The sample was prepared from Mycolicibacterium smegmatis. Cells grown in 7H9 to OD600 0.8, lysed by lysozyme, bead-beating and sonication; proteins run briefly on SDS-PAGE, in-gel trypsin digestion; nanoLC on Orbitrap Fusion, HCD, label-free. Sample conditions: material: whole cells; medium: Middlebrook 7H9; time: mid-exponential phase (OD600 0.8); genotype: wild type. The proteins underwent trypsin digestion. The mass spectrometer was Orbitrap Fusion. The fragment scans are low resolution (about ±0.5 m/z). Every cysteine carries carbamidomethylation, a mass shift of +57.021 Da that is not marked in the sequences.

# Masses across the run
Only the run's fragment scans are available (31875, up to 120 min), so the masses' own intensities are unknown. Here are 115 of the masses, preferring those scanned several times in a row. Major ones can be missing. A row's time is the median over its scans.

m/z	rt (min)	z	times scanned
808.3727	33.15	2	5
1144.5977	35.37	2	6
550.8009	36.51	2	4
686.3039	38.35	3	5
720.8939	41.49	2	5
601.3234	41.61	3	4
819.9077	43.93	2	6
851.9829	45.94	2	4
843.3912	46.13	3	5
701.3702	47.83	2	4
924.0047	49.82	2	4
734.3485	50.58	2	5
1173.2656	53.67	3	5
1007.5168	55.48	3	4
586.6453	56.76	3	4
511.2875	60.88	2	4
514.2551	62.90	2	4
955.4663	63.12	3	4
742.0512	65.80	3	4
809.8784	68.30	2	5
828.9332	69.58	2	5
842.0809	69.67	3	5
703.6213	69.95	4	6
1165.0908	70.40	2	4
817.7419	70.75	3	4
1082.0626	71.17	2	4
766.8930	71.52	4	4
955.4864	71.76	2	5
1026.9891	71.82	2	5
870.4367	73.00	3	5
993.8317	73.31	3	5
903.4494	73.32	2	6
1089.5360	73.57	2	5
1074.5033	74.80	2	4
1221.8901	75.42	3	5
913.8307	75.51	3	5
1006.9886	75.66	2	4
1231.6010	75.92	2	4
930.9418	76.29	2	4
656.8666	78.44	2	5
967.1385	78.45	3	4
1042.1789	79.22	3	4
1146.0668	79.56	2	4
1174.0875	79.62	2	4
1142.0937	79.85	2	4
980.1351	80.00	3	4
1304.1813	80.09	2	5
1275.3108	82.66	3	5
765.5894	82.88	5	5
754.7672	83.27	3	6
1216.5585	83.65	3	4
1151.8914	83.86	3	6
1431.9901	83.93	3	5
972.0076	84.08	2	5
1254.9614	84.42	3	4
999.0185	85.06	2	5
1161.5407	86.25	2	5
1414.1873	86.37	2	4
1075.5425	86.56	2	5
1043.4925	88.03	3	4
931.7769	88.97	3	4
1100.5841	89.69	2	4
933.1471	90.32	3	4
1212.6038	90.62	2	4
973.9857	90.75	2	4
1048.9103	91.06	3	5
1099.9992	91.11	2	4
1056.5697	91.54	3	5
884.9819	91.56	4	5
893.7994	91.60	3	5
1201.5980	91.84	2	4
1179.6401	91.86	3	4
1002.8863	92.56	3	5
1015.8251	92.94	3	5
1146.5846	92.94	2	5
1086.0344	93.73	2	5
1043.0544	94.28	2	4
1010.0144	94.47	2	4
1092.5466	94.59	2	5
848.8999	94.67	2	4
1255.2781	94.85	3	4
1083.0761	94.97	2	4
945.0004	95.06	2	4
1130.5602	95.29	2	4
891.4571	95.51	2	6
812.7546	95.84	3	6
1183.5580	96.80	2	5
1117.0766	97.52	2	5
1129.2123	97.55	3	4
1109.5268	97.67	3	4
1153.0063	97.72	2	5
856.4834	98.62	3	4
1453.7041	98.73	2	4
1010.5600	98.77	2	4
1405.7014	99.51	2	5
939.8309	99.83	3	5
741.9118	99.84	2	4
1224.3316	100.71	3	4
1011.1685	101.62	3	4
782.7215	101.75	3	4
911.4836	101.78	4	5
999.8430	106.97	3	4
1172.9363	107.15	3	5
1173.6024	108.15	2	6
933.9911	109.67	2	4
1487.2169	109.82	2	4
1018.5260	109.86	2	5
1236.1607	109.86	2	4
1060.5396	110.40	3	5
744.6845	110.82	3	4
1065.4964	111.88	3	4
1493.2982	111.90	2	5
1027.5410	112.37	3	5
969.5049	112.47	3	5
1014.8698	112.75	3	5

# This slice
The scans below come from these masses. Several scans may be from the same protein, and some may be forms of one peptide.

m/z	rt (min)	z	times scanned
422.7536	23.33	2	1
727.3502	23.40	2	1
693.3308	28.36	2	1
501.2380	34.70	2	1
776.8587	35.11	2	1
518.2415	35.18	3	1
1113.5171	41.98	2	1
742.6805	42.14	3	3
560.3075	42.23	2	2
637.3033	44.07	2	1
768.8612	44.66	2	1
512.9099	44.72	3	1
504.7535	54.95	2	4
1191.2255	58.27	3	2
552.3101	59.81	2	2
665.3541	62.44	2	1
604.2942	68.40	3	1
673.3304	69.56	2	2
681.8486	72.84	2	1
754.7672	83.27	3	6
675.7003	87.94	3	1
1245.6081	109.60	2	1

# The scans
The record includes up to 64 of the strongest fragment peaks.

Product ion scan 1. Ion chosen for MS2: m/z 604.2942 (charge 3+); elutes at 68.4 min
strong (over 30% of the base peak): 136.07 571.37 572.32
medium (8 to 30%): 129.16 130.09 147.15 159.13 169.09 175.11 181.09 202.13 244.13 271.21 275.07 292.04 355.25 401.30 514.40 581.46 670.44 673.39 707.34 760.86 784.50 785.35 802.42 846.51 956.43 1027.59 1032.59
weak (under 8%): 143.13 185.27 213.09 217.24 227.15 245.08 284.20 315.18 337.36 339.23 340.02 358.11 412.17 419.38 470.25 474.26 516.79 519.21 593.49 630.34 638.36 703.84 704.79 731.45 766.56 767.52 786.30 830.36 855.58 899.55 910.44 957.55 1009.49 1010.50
Likeliest peptide: YQLMDQWEKDDLVK - 0.99
Peak annotations: 147.15 y1, 846.51 y7, 1032.59 y8, 516.79 y8^2, 638.36 y10^2, 703.84 y11^2, 760.86 y12^2, 292.04 b2, 129.16 y1-H2O, 571.37 y5-H2O, 275.07 b2-NH3, 519.21 b4-NH3, 136.07 Y immonium, 159.13 W immonium, 572.32 y5-H2O+i

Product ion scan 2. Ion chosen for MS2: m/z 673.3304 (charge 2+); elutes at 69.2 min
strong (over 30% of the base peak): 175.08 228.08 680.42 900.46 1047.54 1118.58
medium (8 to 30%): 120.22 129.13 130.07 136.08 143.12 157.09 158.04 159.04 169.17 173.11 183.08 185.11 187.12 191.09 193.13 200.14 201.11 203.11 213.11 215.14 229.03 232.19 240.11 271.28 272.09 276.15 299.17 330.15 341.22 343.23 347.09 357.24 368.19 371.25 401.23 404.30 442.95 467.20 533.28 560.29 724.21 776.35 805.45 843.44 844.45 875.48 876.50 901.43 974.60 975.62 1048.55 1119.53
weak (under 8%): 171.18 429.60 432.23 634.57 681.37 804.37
Likeliest peptide: GAVAFGYFEATGR - 0.99
Peak annotations: 175.08 y1, 232.19 y2, 404.30 y4, 533.28 y5, 680.42 y6, 843.44 y7, 900.46 y8, 1047.54 y9, 1118.58 y10, 129.13 b2, 228.08 b3, 299.17 b4, 157.09 y1-H2O, 215.14 y2-NH3, 200.14 a3, 271.28 a4, 120.22 F immonium, 136.08 Y immonium, 681.37 y6+i, 844.45 y7+i, 901.43 y8+i, 1048.55 y9+i, 1119.53 y10+i

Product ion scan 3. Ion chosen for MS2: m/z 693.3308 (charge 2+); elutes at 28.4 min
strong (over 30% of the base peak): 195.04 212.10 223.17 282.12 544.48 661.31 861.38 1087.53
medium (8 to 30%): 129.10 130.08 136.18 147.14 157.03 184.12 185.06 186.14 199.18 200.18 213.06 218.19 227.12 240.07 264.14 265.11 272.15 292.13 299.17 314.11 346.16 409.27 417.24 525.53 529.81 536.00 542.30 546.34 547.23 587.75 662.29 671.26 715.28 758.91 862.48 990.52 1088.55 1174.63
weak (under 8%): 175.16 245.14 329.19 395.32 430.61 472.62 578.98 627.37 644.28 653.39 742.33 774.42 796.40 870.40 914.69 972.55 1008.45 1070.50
Likeliest peptide: NPSPESLDEAQAK - 0.99
Peak annotations: 147.14 y1, 218.19 y2, 346.16 y3, 417.24 y4, 546.34 y5, 661.31 y6, 774.42 y7, 861.38 y8, 990.52 y9, 1087.53 y10, 544.48 y10^2, 1174.63 y11, 587.75 y11^2, 212.10 b2, 299.17 b3, 129.10 y1-H2O, 200.18 y2-H2O, 329.19 y3-NH3, 644.28 y6-NH3, 972.55 y9-H2O, 1070.50 y10-NH3, 578.98 y11-H2O^2, 627.37 y12-H2O^2, 195.04 b2-NH3, 282.12 b3-NH3, 184.12 a2, 662.29 y6+i, 862.48 y8+i, 1088.55 y10+i

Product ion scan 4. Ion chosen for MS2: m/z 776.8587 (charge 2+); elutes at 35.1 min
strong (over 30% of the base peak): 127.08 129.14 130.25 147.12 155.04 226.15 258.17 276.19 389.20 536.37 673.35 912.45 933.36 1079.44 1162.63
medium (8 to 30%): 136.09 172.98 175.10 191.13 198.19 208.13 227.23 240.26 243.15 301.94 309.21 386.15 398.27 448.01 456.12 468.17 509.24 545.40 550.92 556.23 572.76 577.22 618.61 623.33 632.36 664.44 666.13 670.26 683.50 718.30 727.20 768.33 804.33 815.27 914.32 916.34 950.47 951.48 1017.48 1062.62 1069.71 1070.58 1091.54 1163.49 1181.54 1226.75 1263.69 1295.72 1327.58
Likeliest peptide: GPATM(+15.99)ENYHFLEK - 0.99
Peak annotations: 147.12 y1, 276.19 y2, 389.20 y3, 536.37 y4, 673.35 y5, 950.47 y7, 1079.44 y8, 1327.58 y10, 664.44 y10^2, 155.04 b2, 226.15 b3, 1017.48 b9, 509.24 b9^2, 129.14 y1-H2O, 258.17 y2-H2O, 208.13 b3-H2O, 309.21 b4-H2O, 456.12 b5-H2O, 127.08 a2, 198.19 a3, 136.09 Y immonium, 951.48 y7+i

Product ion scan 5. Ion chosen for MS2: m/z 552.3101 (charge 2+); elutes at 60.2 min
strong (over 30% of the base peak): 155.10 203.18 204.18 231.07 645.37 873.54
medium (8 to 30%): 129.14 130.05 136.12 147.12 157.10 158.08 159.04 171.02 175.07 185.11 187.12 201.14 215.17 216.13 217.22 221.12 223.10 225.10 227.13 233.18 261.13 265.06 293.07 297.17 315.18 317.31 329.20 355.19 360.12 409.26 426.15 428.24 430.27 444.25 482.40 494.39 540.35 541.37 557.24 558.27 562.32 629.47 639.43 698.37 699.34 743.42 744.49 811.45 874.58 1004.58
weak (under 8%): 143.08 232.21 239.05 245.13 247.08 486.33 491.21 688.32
Likeliest peptide: VMEVSQLIGK - 0.99
Peak annotations: 147.12 y1, 204.18 y2, 317.31 y3, 430.27 y4, 645.37 y6, 744.49 y7, 873.54 y8, 1004.58 y9, 231.07 b2, 360.12 b3, 129.14 y1-H2O, 187.12 y2-NH3, 541.37 y5-NH3, 203.18 a2, 874.58 y8+i

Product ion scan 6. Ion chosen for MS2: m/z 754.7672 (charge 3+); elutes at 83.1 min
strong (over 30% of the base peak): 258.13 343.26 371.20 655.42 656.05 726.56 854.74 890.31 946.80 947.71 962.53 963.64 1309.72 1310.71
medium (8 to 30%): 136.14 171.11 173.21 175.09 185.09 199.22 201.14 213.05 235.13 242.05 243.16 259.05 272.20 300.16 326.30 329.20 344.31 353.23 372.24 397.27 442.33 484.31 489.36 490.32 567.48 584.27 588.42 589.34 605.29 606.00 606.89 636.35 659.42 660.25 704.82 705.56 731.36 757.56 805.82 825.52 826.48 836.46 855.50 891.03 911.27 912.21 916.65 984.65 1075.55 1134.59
Likeliest peptide: SGLIIAGLEVPHLHVHVFPAR - 0.99
Peak annotations: 175.09 y1, 343.26 y3, 490.32 y4, 589.34 y5, 726.56 y6, 825.52 y7, 962.53 y8, 1075.55 y9, 606.89 y10^2, 1309.72 y11, 655.42 y11^2, 704.82 y12^2, 854.74 y15^2, 890.31 y16^2, 946.80 y17^2, 258.13 b3, 371.20 b4, 484.31 b5, 353.23 b4-H2O, 836.46 b9-H2O, 372.24 b4+i, 1310.71 y11+i

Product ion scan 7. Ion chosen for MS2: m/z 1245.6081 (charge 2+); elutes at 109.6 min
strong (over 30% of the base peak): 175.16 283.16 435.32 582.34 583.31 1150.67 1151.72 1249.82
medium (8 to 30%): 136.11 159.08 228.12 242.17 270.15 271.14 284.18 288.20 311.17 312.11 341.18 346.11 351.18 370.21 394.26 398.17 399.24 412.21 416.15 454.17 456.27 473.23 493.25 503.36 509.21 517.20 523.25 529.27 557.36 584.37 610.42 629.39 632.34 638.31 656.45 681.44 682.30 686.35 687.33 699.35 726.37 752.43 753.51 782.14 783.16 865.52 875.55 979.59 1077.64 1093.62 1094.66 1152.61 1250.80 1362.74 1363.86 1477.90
Likeliest peptide: FYTEDGNWDLVGNNLAVFFIR - 0.99
Peak annotations: 175.16 y1, 288.20 y2, 435.32 y3, 582.34 y4, 681.44 y5, 752.43 y6, 865.52 y7, 979.59 y8, 1093.62 y9, 1150.67 y10, 1249.82 y11, 1362.74 y12, 1477.90 y13, 311.17 b2, 412.21 b3, 270.15 y2-H2O, 394.26 b3-H2O, 523.25 b4-H2O, 638.31 b5-H2O, 283.16 a2, 136.11 Y immonium, 159.08 W immonium, 1094.66 y9+i, 1151.72 y10+i, 1250.80 y11+i

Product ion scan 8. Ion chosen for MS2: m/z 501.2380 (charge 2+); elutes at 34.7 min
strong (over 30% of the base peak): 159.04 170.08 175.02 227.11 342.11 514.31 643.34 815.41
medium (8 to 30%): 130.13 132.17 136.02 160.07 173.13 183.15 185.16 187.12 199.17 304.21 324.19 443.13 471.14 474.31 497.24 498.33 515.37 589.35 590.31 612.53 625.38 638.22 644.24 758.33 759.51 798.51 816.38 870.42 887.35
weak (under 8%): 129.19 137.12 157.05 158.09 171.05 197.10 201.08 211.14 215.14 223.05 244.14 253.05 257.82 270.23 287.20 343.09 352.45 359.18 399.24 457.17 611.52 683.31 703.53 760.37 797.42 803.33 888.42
Likeliest peptide: WGDEPIER - 0.99
Peak annotations: 175.02 y1, 304.21 y2, 514.31 y4, 257.82 y4^2, 643.34 y5, 758.33 y6, 815.41 y7, 244.14 b2, 359.18 b3, 157.05 y1-H2O, 287.20 y2-NH3, 497.24 y4-NH3, 797.42 y7-H2O, 515.37 y4+i, 644.24 y5+i, 759.51 y6+i, 816.38 y7+i

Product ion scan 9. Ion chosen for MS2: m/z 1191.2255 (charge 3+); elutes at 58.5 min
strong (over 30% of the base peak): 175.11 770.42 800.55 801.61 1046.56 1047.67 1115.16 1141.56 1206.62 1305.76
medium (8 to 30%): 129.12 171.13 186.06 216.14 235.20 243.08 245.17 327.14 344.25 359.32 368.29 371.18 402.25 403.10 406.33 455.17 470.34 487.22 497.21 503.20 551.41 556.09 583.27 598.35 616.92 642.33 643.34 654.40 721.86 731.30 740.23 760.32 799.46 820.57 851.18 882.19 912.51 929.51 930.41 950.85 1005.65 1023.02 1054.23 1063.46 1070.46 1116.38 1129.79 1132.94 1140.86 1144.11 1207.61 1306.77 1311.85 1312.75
Likeliest peptide: VATNQQGGPM(+15.99)QYGVDNNGANPHVNYEPSITGGLR - 0.90
Peak annotations: 175.11 y1, 402.25 y4, 503.20 y5, 800.55 y8, 929.51 y9, 1206.62 y11, 1305.76 y12, 721.86 y13^2, 770.42 y14^2, 1005.65 y19^2, 171.13 b2, 642.33 b6, 598.35 y6-H2O, 912.51 y9-NH3, 368.29 b4-H2O, 497.21 b5-NH3, 801.61 y8+i, 1207.61 y11+i, 1306.77 y12+i

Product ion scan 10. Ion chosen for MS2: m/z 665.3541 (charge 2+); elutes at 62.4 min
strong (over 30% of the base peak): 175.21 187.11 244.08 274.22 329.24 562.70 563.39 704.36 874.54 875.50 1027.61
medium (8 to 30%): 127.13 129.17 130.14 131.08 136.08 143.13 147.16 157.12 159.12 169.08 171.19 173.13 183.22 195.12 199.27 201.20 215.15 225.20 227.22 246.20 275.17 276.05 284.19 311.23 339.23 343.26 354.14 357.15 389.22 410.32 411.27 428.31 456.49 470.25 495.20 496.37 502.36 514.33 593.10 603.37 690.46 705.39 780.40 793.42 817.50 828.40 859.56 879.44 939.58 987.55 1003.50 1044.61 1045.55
Likeliest peptide: VGEGLGITVDDVR - 0.99
Peak annotations: 175.21 y1, 274.22 y2, 389.22 y3, 603.37 y5, 704.36 y6, 817.50 y7, 874.54 y8, 987.55 y9, 1044.61 y10, 157.12 b2, 343.26 b4, 1027.61 y10-NH3, 495.20 b6-H2O, 129.17 a2, 428.31 a5, 705.39 y6+i, 875.50 y8+i, 1045.55 y10+i

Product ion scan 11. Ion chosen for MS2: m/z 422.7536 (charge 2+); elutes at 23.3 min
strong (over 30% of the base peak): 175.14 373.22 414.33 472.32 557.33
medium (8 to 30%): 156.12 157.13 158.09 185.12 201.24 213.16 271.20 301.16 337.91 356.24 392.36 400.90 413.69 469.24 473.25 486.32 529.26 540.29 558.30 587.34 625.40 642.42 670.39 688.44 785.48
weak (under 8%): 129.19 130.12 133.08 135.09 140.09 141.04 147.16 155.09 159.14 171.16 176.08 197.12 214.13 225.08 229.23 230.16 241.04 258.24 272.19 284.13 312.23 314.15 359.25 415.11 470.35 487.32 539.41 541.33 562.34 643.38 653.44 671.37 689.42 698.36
Likeliest peptide: RTDLAIR - 0.99
Peak annotations: 175.14 y1, 359.25 y3, 472.32 y4, 587.34 y5, 688.44 y6, 258.24 b2, 373.22 b3, 486.32 b4, 557.33 b5, 670.39 b6, 157.13 y1-H2O, 158.09 y1-NH3, 271.20 y2-NH3, 356.24 b3-NH3, 469.24 b4-NH3, 539.41 b5-H2O, 540.29 b5-NH3, 653.44 b6-NH3, 129.19 a1, 642.42 a6, 413.69 parent-H2O^2, 473.25 y4+i, 487.32 b4+i, 541.33 b5-NH3+i, 558.30 b5+i, 689.42 y6+i

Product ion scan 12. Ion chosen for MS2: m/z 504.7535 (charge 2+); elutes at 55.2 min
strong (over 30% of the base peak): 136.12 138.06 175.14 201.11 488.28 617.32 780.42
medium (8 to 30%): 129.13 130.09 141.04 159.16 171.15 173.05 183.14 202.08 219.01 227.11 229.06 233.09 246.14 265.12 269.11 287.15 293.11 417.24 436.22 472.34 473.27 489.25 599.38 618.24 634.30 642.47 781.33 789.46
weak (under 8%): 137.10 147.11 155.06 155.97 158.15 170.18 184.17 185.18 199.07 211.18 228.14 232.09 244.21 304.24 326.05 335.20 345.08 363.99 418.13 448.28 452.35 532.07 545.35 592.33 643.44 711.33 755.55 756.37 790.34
Likeliest peptide: DLYEAIER - 0.99
Peak annotations: 175.14 y1, 304.24 y2, 417.24 y3, 488.28 y4, 617.32 y5, 780.42 y6, 229.06 b2, 592.33 b5, 158.15 y1-NH3, 287.15 y2-NH3, 211.18 b2-H2O, 201.11 a2, 136.12 Y immonium, 489.25 y4+i, 618.24 y5+i, 781.33 y6+i

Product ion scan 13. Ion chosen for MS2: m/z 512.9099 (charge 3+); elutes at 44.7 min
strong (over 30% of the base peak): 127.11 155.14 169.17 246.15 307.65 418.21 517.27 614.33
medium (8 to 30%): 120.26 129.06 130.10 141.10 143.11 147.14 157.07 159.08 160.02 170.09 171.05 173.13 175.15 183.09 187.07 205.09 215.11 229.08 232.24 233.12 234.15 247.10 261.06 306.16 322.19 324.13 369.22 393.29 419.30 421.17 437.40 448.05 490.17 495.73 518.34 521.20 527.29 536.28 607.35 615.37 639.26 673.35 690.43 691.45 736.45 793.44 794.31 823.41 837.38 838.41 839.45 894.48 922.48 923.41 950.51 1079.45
Against scan 4, the neutral mass is about 15.99 Da lighter. Shared peaks include that scan's b2, y1, y4, y5, y7 and y8.
Likeliest peptide: GPATMENYHFLEK - 0.90
Peak annotations: 147.14 y1, 536.28 y4, 673.35 y5, 950.51 y7, 1079.45 y8, 155.14 b2, 129.06 y1-H2O, 130.10 y1-NH3, 127.11 a2, 120.26 F immonium

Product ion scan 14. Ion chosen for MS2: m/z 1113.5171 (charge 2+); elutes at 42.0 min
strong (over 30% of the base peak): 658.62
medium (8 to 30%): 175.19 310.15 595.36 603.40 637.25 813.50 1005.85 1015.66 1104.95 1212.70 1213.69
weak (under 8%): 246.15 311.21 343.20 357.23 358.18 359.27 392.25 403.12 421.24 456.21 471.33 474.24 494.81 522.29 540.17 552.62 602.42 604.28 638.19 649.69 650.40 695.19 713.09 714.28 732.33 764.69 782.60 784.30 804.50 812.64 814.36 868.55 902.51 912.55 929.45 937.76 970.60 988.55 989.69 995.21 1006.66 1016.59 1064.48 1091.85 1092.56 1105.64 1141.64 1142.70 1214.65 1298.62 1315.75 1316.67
Likeliest peptide: TDVSAQPPDPDDNRDVLTDR - 0.90
Peak annotations: 175.19 y1, 603.40 y5, 988.55 y8, 1315.75 y11, 658.62 y11^2, 912.55 y16^2, 1005.85 y18^2, 403.12 b4, 474.24 b5, 602.42 b6, 970.60 y8-H2O, 1298.62 y11-NH3, 456.21 b5-H2O, 604.28 y5+i, 989.69 y8+i, 1316.67 y11+i

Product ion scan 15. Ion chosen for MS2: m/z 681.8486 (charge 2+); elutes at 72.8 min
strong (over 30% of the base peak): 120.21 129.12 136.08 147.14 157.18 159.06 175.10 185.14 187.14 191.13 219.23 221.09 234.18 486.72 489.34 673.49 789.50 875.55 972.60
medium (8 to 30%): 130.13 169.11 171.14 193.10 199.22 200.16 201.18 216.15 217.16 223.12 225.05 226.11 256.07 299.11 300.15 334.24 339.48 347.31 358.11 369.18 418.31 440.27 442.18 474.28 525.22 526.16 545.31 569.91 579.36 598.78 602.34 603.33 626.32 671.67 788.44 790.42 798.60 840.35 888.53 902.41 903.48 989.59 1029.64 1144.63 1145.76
Likeliest peptide: FADGPSDALAALSK - 0.99
Peak annotations: 147.14 y1, 234.18 y2, 347.31 y3, 418.31 y4, 489.34 y5, 602.34 y6, 673.49 y7, 788.44 y8, 875.55 y9, 972.60 y10, 486.72 y10^2, 1029.64 y11, 1144.63 y12, 219.23 b2, 334.24 b3, 129.12 y1-H2O, 216.15 y2-H2O, 201.18 b2-H2O, 191.13 a2, 1145.76 y12+i

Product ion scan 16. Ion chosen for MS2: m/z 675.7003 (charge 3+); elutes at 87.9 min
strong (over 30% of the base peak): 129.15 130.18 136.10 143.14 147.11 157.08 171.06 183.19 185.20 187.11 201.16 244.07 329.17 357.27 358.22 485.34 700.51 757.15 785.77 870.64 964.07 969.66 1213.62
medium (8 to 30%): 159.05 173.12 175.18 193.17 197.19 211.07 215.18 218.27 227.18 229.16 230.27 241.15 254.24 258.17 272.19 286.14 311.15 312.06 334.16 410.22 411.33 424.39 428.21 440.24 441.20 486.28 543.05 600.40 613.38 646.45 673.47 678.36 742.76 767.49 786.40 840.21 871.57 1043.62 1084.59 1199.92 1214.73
Against scan 10, the neutral mass is about 695.39 Da heavier. The peaks in common include scan 10's b2. Shifted by that mass: that scan's y2 to 969.66 (y8 here), y3 to 1084.59 (y9 here).
Likeliest peptide: VGEGLGITVDDVRDLEPLK - 0.99
Peak annotations: 147.11 y1, 357.27 y3, 486.28 y4, 969.66 y8, 1084.59 y9, 543.05 y9^2, 600.40 y10^2, 700.51 y12^2, 757.15 y13^2, 785.77 y14^2, 157.08 b2, 286.14 b3, 258.17 a3, 129.15 a2 or y1-H2O, 485.34 y8^2 or a6, 870.64 y16^2 or y7, 358.22 y3+i

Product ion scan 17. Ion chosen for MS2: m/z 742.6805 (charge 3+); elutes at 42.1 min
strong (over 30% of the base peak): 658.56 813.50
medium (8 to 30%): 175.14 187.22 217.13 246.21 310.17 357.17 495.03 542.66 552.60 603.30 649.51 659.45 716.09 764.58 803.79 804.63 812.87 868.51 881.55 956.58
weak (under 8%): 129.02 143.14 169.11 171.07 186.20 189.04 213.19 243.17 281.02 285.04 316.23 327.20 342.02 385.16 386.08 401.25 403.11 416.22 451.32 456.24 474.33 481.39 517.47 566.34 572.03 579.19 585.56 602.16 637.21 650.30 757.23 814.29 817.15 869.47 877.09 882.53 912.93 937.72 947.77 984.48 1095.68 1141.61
Same neutral mass as scan 14, at another charge and at about the same time. The peaks in common include scan 14's b4, b5, b6, y1, y5 and y11^2.
Likeliest peptide: TDVSAQPPDPDDNRDVLTDR - 0.99
Peak annotations: 175.14 y1, 603.30 y5, 495.03 y8^2, 552.60 y9^2, 658.56 y11^2, 716.09 y12^2, 764.58 y13^2, 542.66 y14^3, 877.09 y15^2, 217.13 b2, 316.23 b3, 403.11 b4, 474.33 b5, 602.16 b6, 649.51 y11-H2O^2, 385.16 b4-H2O, 189.04 a2

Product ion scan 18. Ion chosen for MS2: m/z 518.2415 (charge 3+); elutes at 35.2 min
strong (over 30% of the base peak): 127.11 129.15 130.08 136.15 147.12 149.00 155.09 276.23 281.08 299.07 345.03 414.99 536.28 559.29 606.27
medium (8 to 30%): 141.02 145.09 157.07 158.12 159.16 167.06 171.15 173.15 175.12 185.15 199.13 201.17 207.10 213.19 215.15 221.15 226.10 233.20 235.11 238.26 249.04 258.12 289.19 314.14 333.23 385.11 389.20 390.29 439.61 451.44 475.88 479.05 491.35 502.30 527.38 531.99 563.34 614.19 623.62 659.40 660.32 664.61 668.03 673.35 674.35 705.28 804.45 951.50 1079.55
The same neutral mass as scan 4, in a different charge state and at about the same time. Shared peaks include scan 4's b3, y1, y2, y3, y4, y5, y8 and y10^2.
Likeliest peptide: GPATM(+15.99)ENYHFLEK - 0.99
Peak annotations: 147.12 y1, 276.23 y2, 389.20 y3, 536.28 y4, 673.35 y5, 475.88 y7^2, 1079.55 y8, 664.61 y10^2, 155.09 b2, 226.10 b3, 129.15 y1-H2O, 130.08 y1-NH3, 258.12 y2-H2O, 127.11 a2, 136.15 Y immonium

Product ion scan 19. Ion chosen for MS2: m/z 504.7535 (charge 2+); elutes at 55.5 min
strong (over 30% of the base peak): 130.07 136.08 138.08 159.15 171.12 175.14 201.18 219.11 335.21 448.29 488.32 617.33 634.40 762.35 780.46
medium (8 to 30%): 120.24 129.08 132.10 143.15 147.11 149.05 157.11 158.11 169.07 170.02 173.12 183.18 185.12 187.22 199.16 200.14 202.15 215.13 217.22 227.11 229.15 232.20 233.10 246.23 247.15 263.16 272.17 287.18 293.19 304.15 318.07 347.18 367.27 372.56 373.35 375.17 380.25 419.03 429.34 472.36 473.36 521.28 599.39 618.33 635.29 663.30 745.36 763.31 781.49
Same precursor as scan 12 and at about the same time. Shared peaks include that scan's b2, y1, y2, y4, y5 and y6.
Likeliest peptide: DLYEAIER - 0.99
Peak annotations: 175.14 y1, 304.15 y2, 488.32 y4, 617.33 y5, 780.46 y6, 229.15 b2, 521.28 b4, 157.11 y1-H2O, 158.11 y1-NH3, 287.18 y2-NH3, 599.39 y5-H2O, 201.18 a2, 136.08 Y immonium, 618.33 y5+i, 781.49 y6+i

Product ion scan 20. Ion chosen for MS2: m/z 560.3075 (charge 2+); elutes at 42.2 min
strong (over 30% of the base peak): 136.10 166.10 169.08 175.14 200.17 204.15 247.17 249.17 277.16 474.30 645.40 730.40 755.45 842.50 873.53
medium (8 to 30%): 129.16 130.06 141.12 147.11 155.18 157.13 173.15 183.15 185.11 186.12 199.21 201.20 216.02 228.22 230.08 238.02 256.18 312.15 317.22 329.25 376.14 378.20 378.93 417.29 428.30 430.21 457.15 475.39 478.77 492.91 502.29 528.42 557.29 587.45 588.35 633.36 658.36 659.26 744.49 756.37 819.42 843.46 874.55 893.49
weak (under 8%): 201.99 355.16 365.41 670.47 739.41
Relative to scan 5, this peptide measures about 15.99 Da heavier. Recurring here: scan 5's y1, y2, y3, y4, y6, y7 and y8. Shifted by that mass: that scan's b2 to 247.17, b3 to 376.14.
Likeliest peptide: VM(+15.99)EVSQLIGK - 0.99
Peak annotations: 147.11 y1, 204.15 y2, 317.22 y3, 430.21 y4, 645.40 y6, 744.49 y7, 873.53 y8, 247.17 b2, 376.14 b3, 129.16 y1-H2O, 457.15 b4-H2O, 874.55 y8+i

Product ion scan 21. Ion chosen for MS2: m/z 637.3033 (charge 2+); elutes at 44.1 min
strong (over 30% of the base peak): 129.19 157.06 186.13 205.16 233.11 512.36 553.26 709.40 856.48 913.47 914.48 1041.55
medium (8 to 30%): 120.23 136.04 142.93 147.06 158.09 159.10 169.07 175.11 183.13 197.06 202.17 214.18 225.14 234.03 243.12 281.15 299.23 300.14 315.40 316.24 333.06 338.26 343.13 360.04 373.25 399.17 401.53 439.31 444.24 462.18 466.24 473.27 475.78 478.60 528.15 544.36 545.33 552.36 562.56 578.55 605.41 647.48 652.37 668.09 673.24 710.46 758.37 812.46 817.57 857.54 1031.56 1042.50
Likeliest peptide: TMQGFGVNTYR - 0.99
Peak annotations: 175.11 y1, 338.26 y2, 439.31 y3, 553.26 y4, 652.37 y5, 709.40 y6, 856.48 y7, 913.47 y8, 1041.55 y9, 233.11 b2, 157.06 y1-H2O, 343.13 b3-H2O, 205.16 a2, 120.23 F immonium, 136.04 Y immonium, 710.46 y6+i, 857.54 y7+i, 914.48 y8+i, 1042.50 y9+i

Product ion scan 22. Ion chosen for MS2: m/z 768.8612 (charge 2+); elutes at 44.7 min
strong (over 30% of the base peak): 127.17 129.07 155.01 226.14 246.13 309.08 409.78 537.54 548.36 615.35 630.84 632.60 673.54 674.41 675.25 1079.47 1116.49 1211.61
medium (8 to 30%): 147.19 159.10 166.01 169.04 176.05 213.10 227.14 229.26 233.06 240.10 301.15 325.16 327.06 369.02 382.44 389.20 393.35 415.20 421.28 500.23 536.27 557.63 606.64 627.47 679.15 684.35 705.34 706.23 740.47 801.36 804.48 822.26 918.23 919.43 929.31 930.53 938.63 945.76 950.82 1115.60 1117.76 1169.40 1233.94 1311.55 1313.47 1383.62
Same neutral mass as scan 13, at another charge and at about the same time. The peaks in common include scan 13's b2, y1, y4, y5 and y8.
Likeliest peptide: GPATMENYHFLEK - 0.99
Peak annotations: 147.19 y1, 389.20 y3, 536.27 y4, 673.54 y5, 1079.47 y8, 1311.55 y10, 740.47 y12^2, 155.01 b2, 226.14 b3, 327.06 b4, 129.07 y1-H2O, 309.08 b4-H2O, 684.35 b7-NH3, 127.17 a2

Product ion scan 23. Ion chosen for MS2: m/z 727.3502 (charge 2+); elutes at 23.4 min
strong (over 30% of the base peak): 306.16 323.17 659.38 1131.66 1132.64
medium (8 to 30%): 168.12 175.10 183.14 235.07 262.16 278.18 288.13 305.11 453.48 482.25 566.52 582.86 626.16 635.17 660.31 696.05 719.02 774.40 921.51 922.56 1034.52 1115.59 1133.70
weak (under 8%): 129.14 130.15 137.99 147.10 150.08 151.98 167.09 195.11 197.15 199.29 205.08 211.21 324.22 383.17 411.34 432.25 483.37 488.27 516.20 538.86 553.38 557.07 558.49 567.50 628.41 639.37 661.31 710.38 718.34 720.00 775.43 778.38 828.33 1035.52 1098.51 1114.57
Likeliest peptide: QGHPIFDNQNQR - 0.99
Peak annotations: 175.10 y1, 659.38 y5, 774.40 y6, 921.51 y7, 1034.52 y8, 1131.66 y9, 566.52 y9^2, 635.17 y10^2, 323.17 b3, 1114.57 y9-NH3, 168.12 b2-H2O, 305.11 b3-H2O, 306.16 b3-NH3, 516.20 b5-NH3, 778.38 b7-NH3, 718.34 parent-H2O^2, 660.31 y5+i, 775.43 y6+i, 922.56 y7+i, 1035.52 y8+i, 1132.64 y9+i

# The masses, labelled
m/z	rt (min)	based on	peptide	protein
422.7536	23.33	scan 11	RTDLAIR	catalase (I7GAC8)
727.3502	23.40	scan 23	QGHPIFDNQNQR	catalase (I7GAC8)
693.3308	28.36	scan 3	NPSPESLDEAQAK	HIT family protein (A0R4K9)
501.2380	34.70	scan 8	WGDEPIER	catalase (I7GAC8)
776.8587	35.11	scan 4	GPATM(+15.99)ENYHFLEK	catalase (I7GAC8)
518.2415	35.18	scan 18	GPATM(+15.99)ENYHFLEK	catalase (I7GAC8)
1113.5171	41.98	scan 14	TDVSAQPPDPDDNRDVLTDR	catalase (I7GAC8)
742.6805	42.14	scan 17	TDVSAQPPDPDDNRDVLTDR	catalase (I7GAC8)
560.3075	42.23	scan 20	VM(+15.99)EVSQLIGK	HIT family protein (A0R4K9)
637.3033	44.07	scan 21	TMQGFGVNTYR	catalase (I7GAC8)
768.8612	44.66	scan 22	GPATMENYHFLEK	catalase (I7GAC8)
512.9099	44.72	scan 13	GPATMENYHFLEK	catalase (I7GAC8)
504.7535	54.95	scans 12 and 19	DLYEAIER	catalase (I7GAC8)
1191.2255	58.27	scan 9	VATNQQGGPM(+15.99)QYGVDNNGANPHVNYEPSITGGLR	catalase (I7GAC8)
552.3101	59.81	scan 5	VMEVSQLIGK	HIT family protein (A0R4K9)
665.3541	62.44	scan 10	VGEGLGITVDDVR	catalase (I7GAC8)
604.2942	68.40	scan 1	YQLMDQWEKDDLVK	catalase (I7GAC8)
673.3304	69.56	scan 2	GAVAFGYFEATGR	catalase (I7GAC8)
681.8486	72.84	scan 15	FADGPSDALAALSK	argH
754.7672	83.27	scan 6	SGLIIAGLEVPHLHVHVFPAR	HIT family protein (A0R4K9)
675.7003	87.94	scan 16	VGEGLGITVDDVRDLEPLK	catalase (I7GAC8)
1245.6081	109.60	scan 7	FYTEDGNWDLVGNNLAVFFIR	catalase (I7GAC8)

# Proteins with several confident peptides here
- Scans 1, 2, 4, 7, 8, 9, 10, 11, 12, 13, 14, 16, 17, 18, 19, 21, 22 and 23: 13 peptides of catalase (MSMEI_6071, I7GAC8). These scans cover residues 2-33, 39-51, 69-89, 102-108, 132-152, 207-217, 260-267, 379-412, 448-461 and 493-511 of its 553 residues.
- Scans 3, 5, 6 and 20: 3 peptides of HIT family protein (MSMEG_5871, A0R4K9). These scans cover residues 64-73, 84-104 and 117-129 of its 142 residues.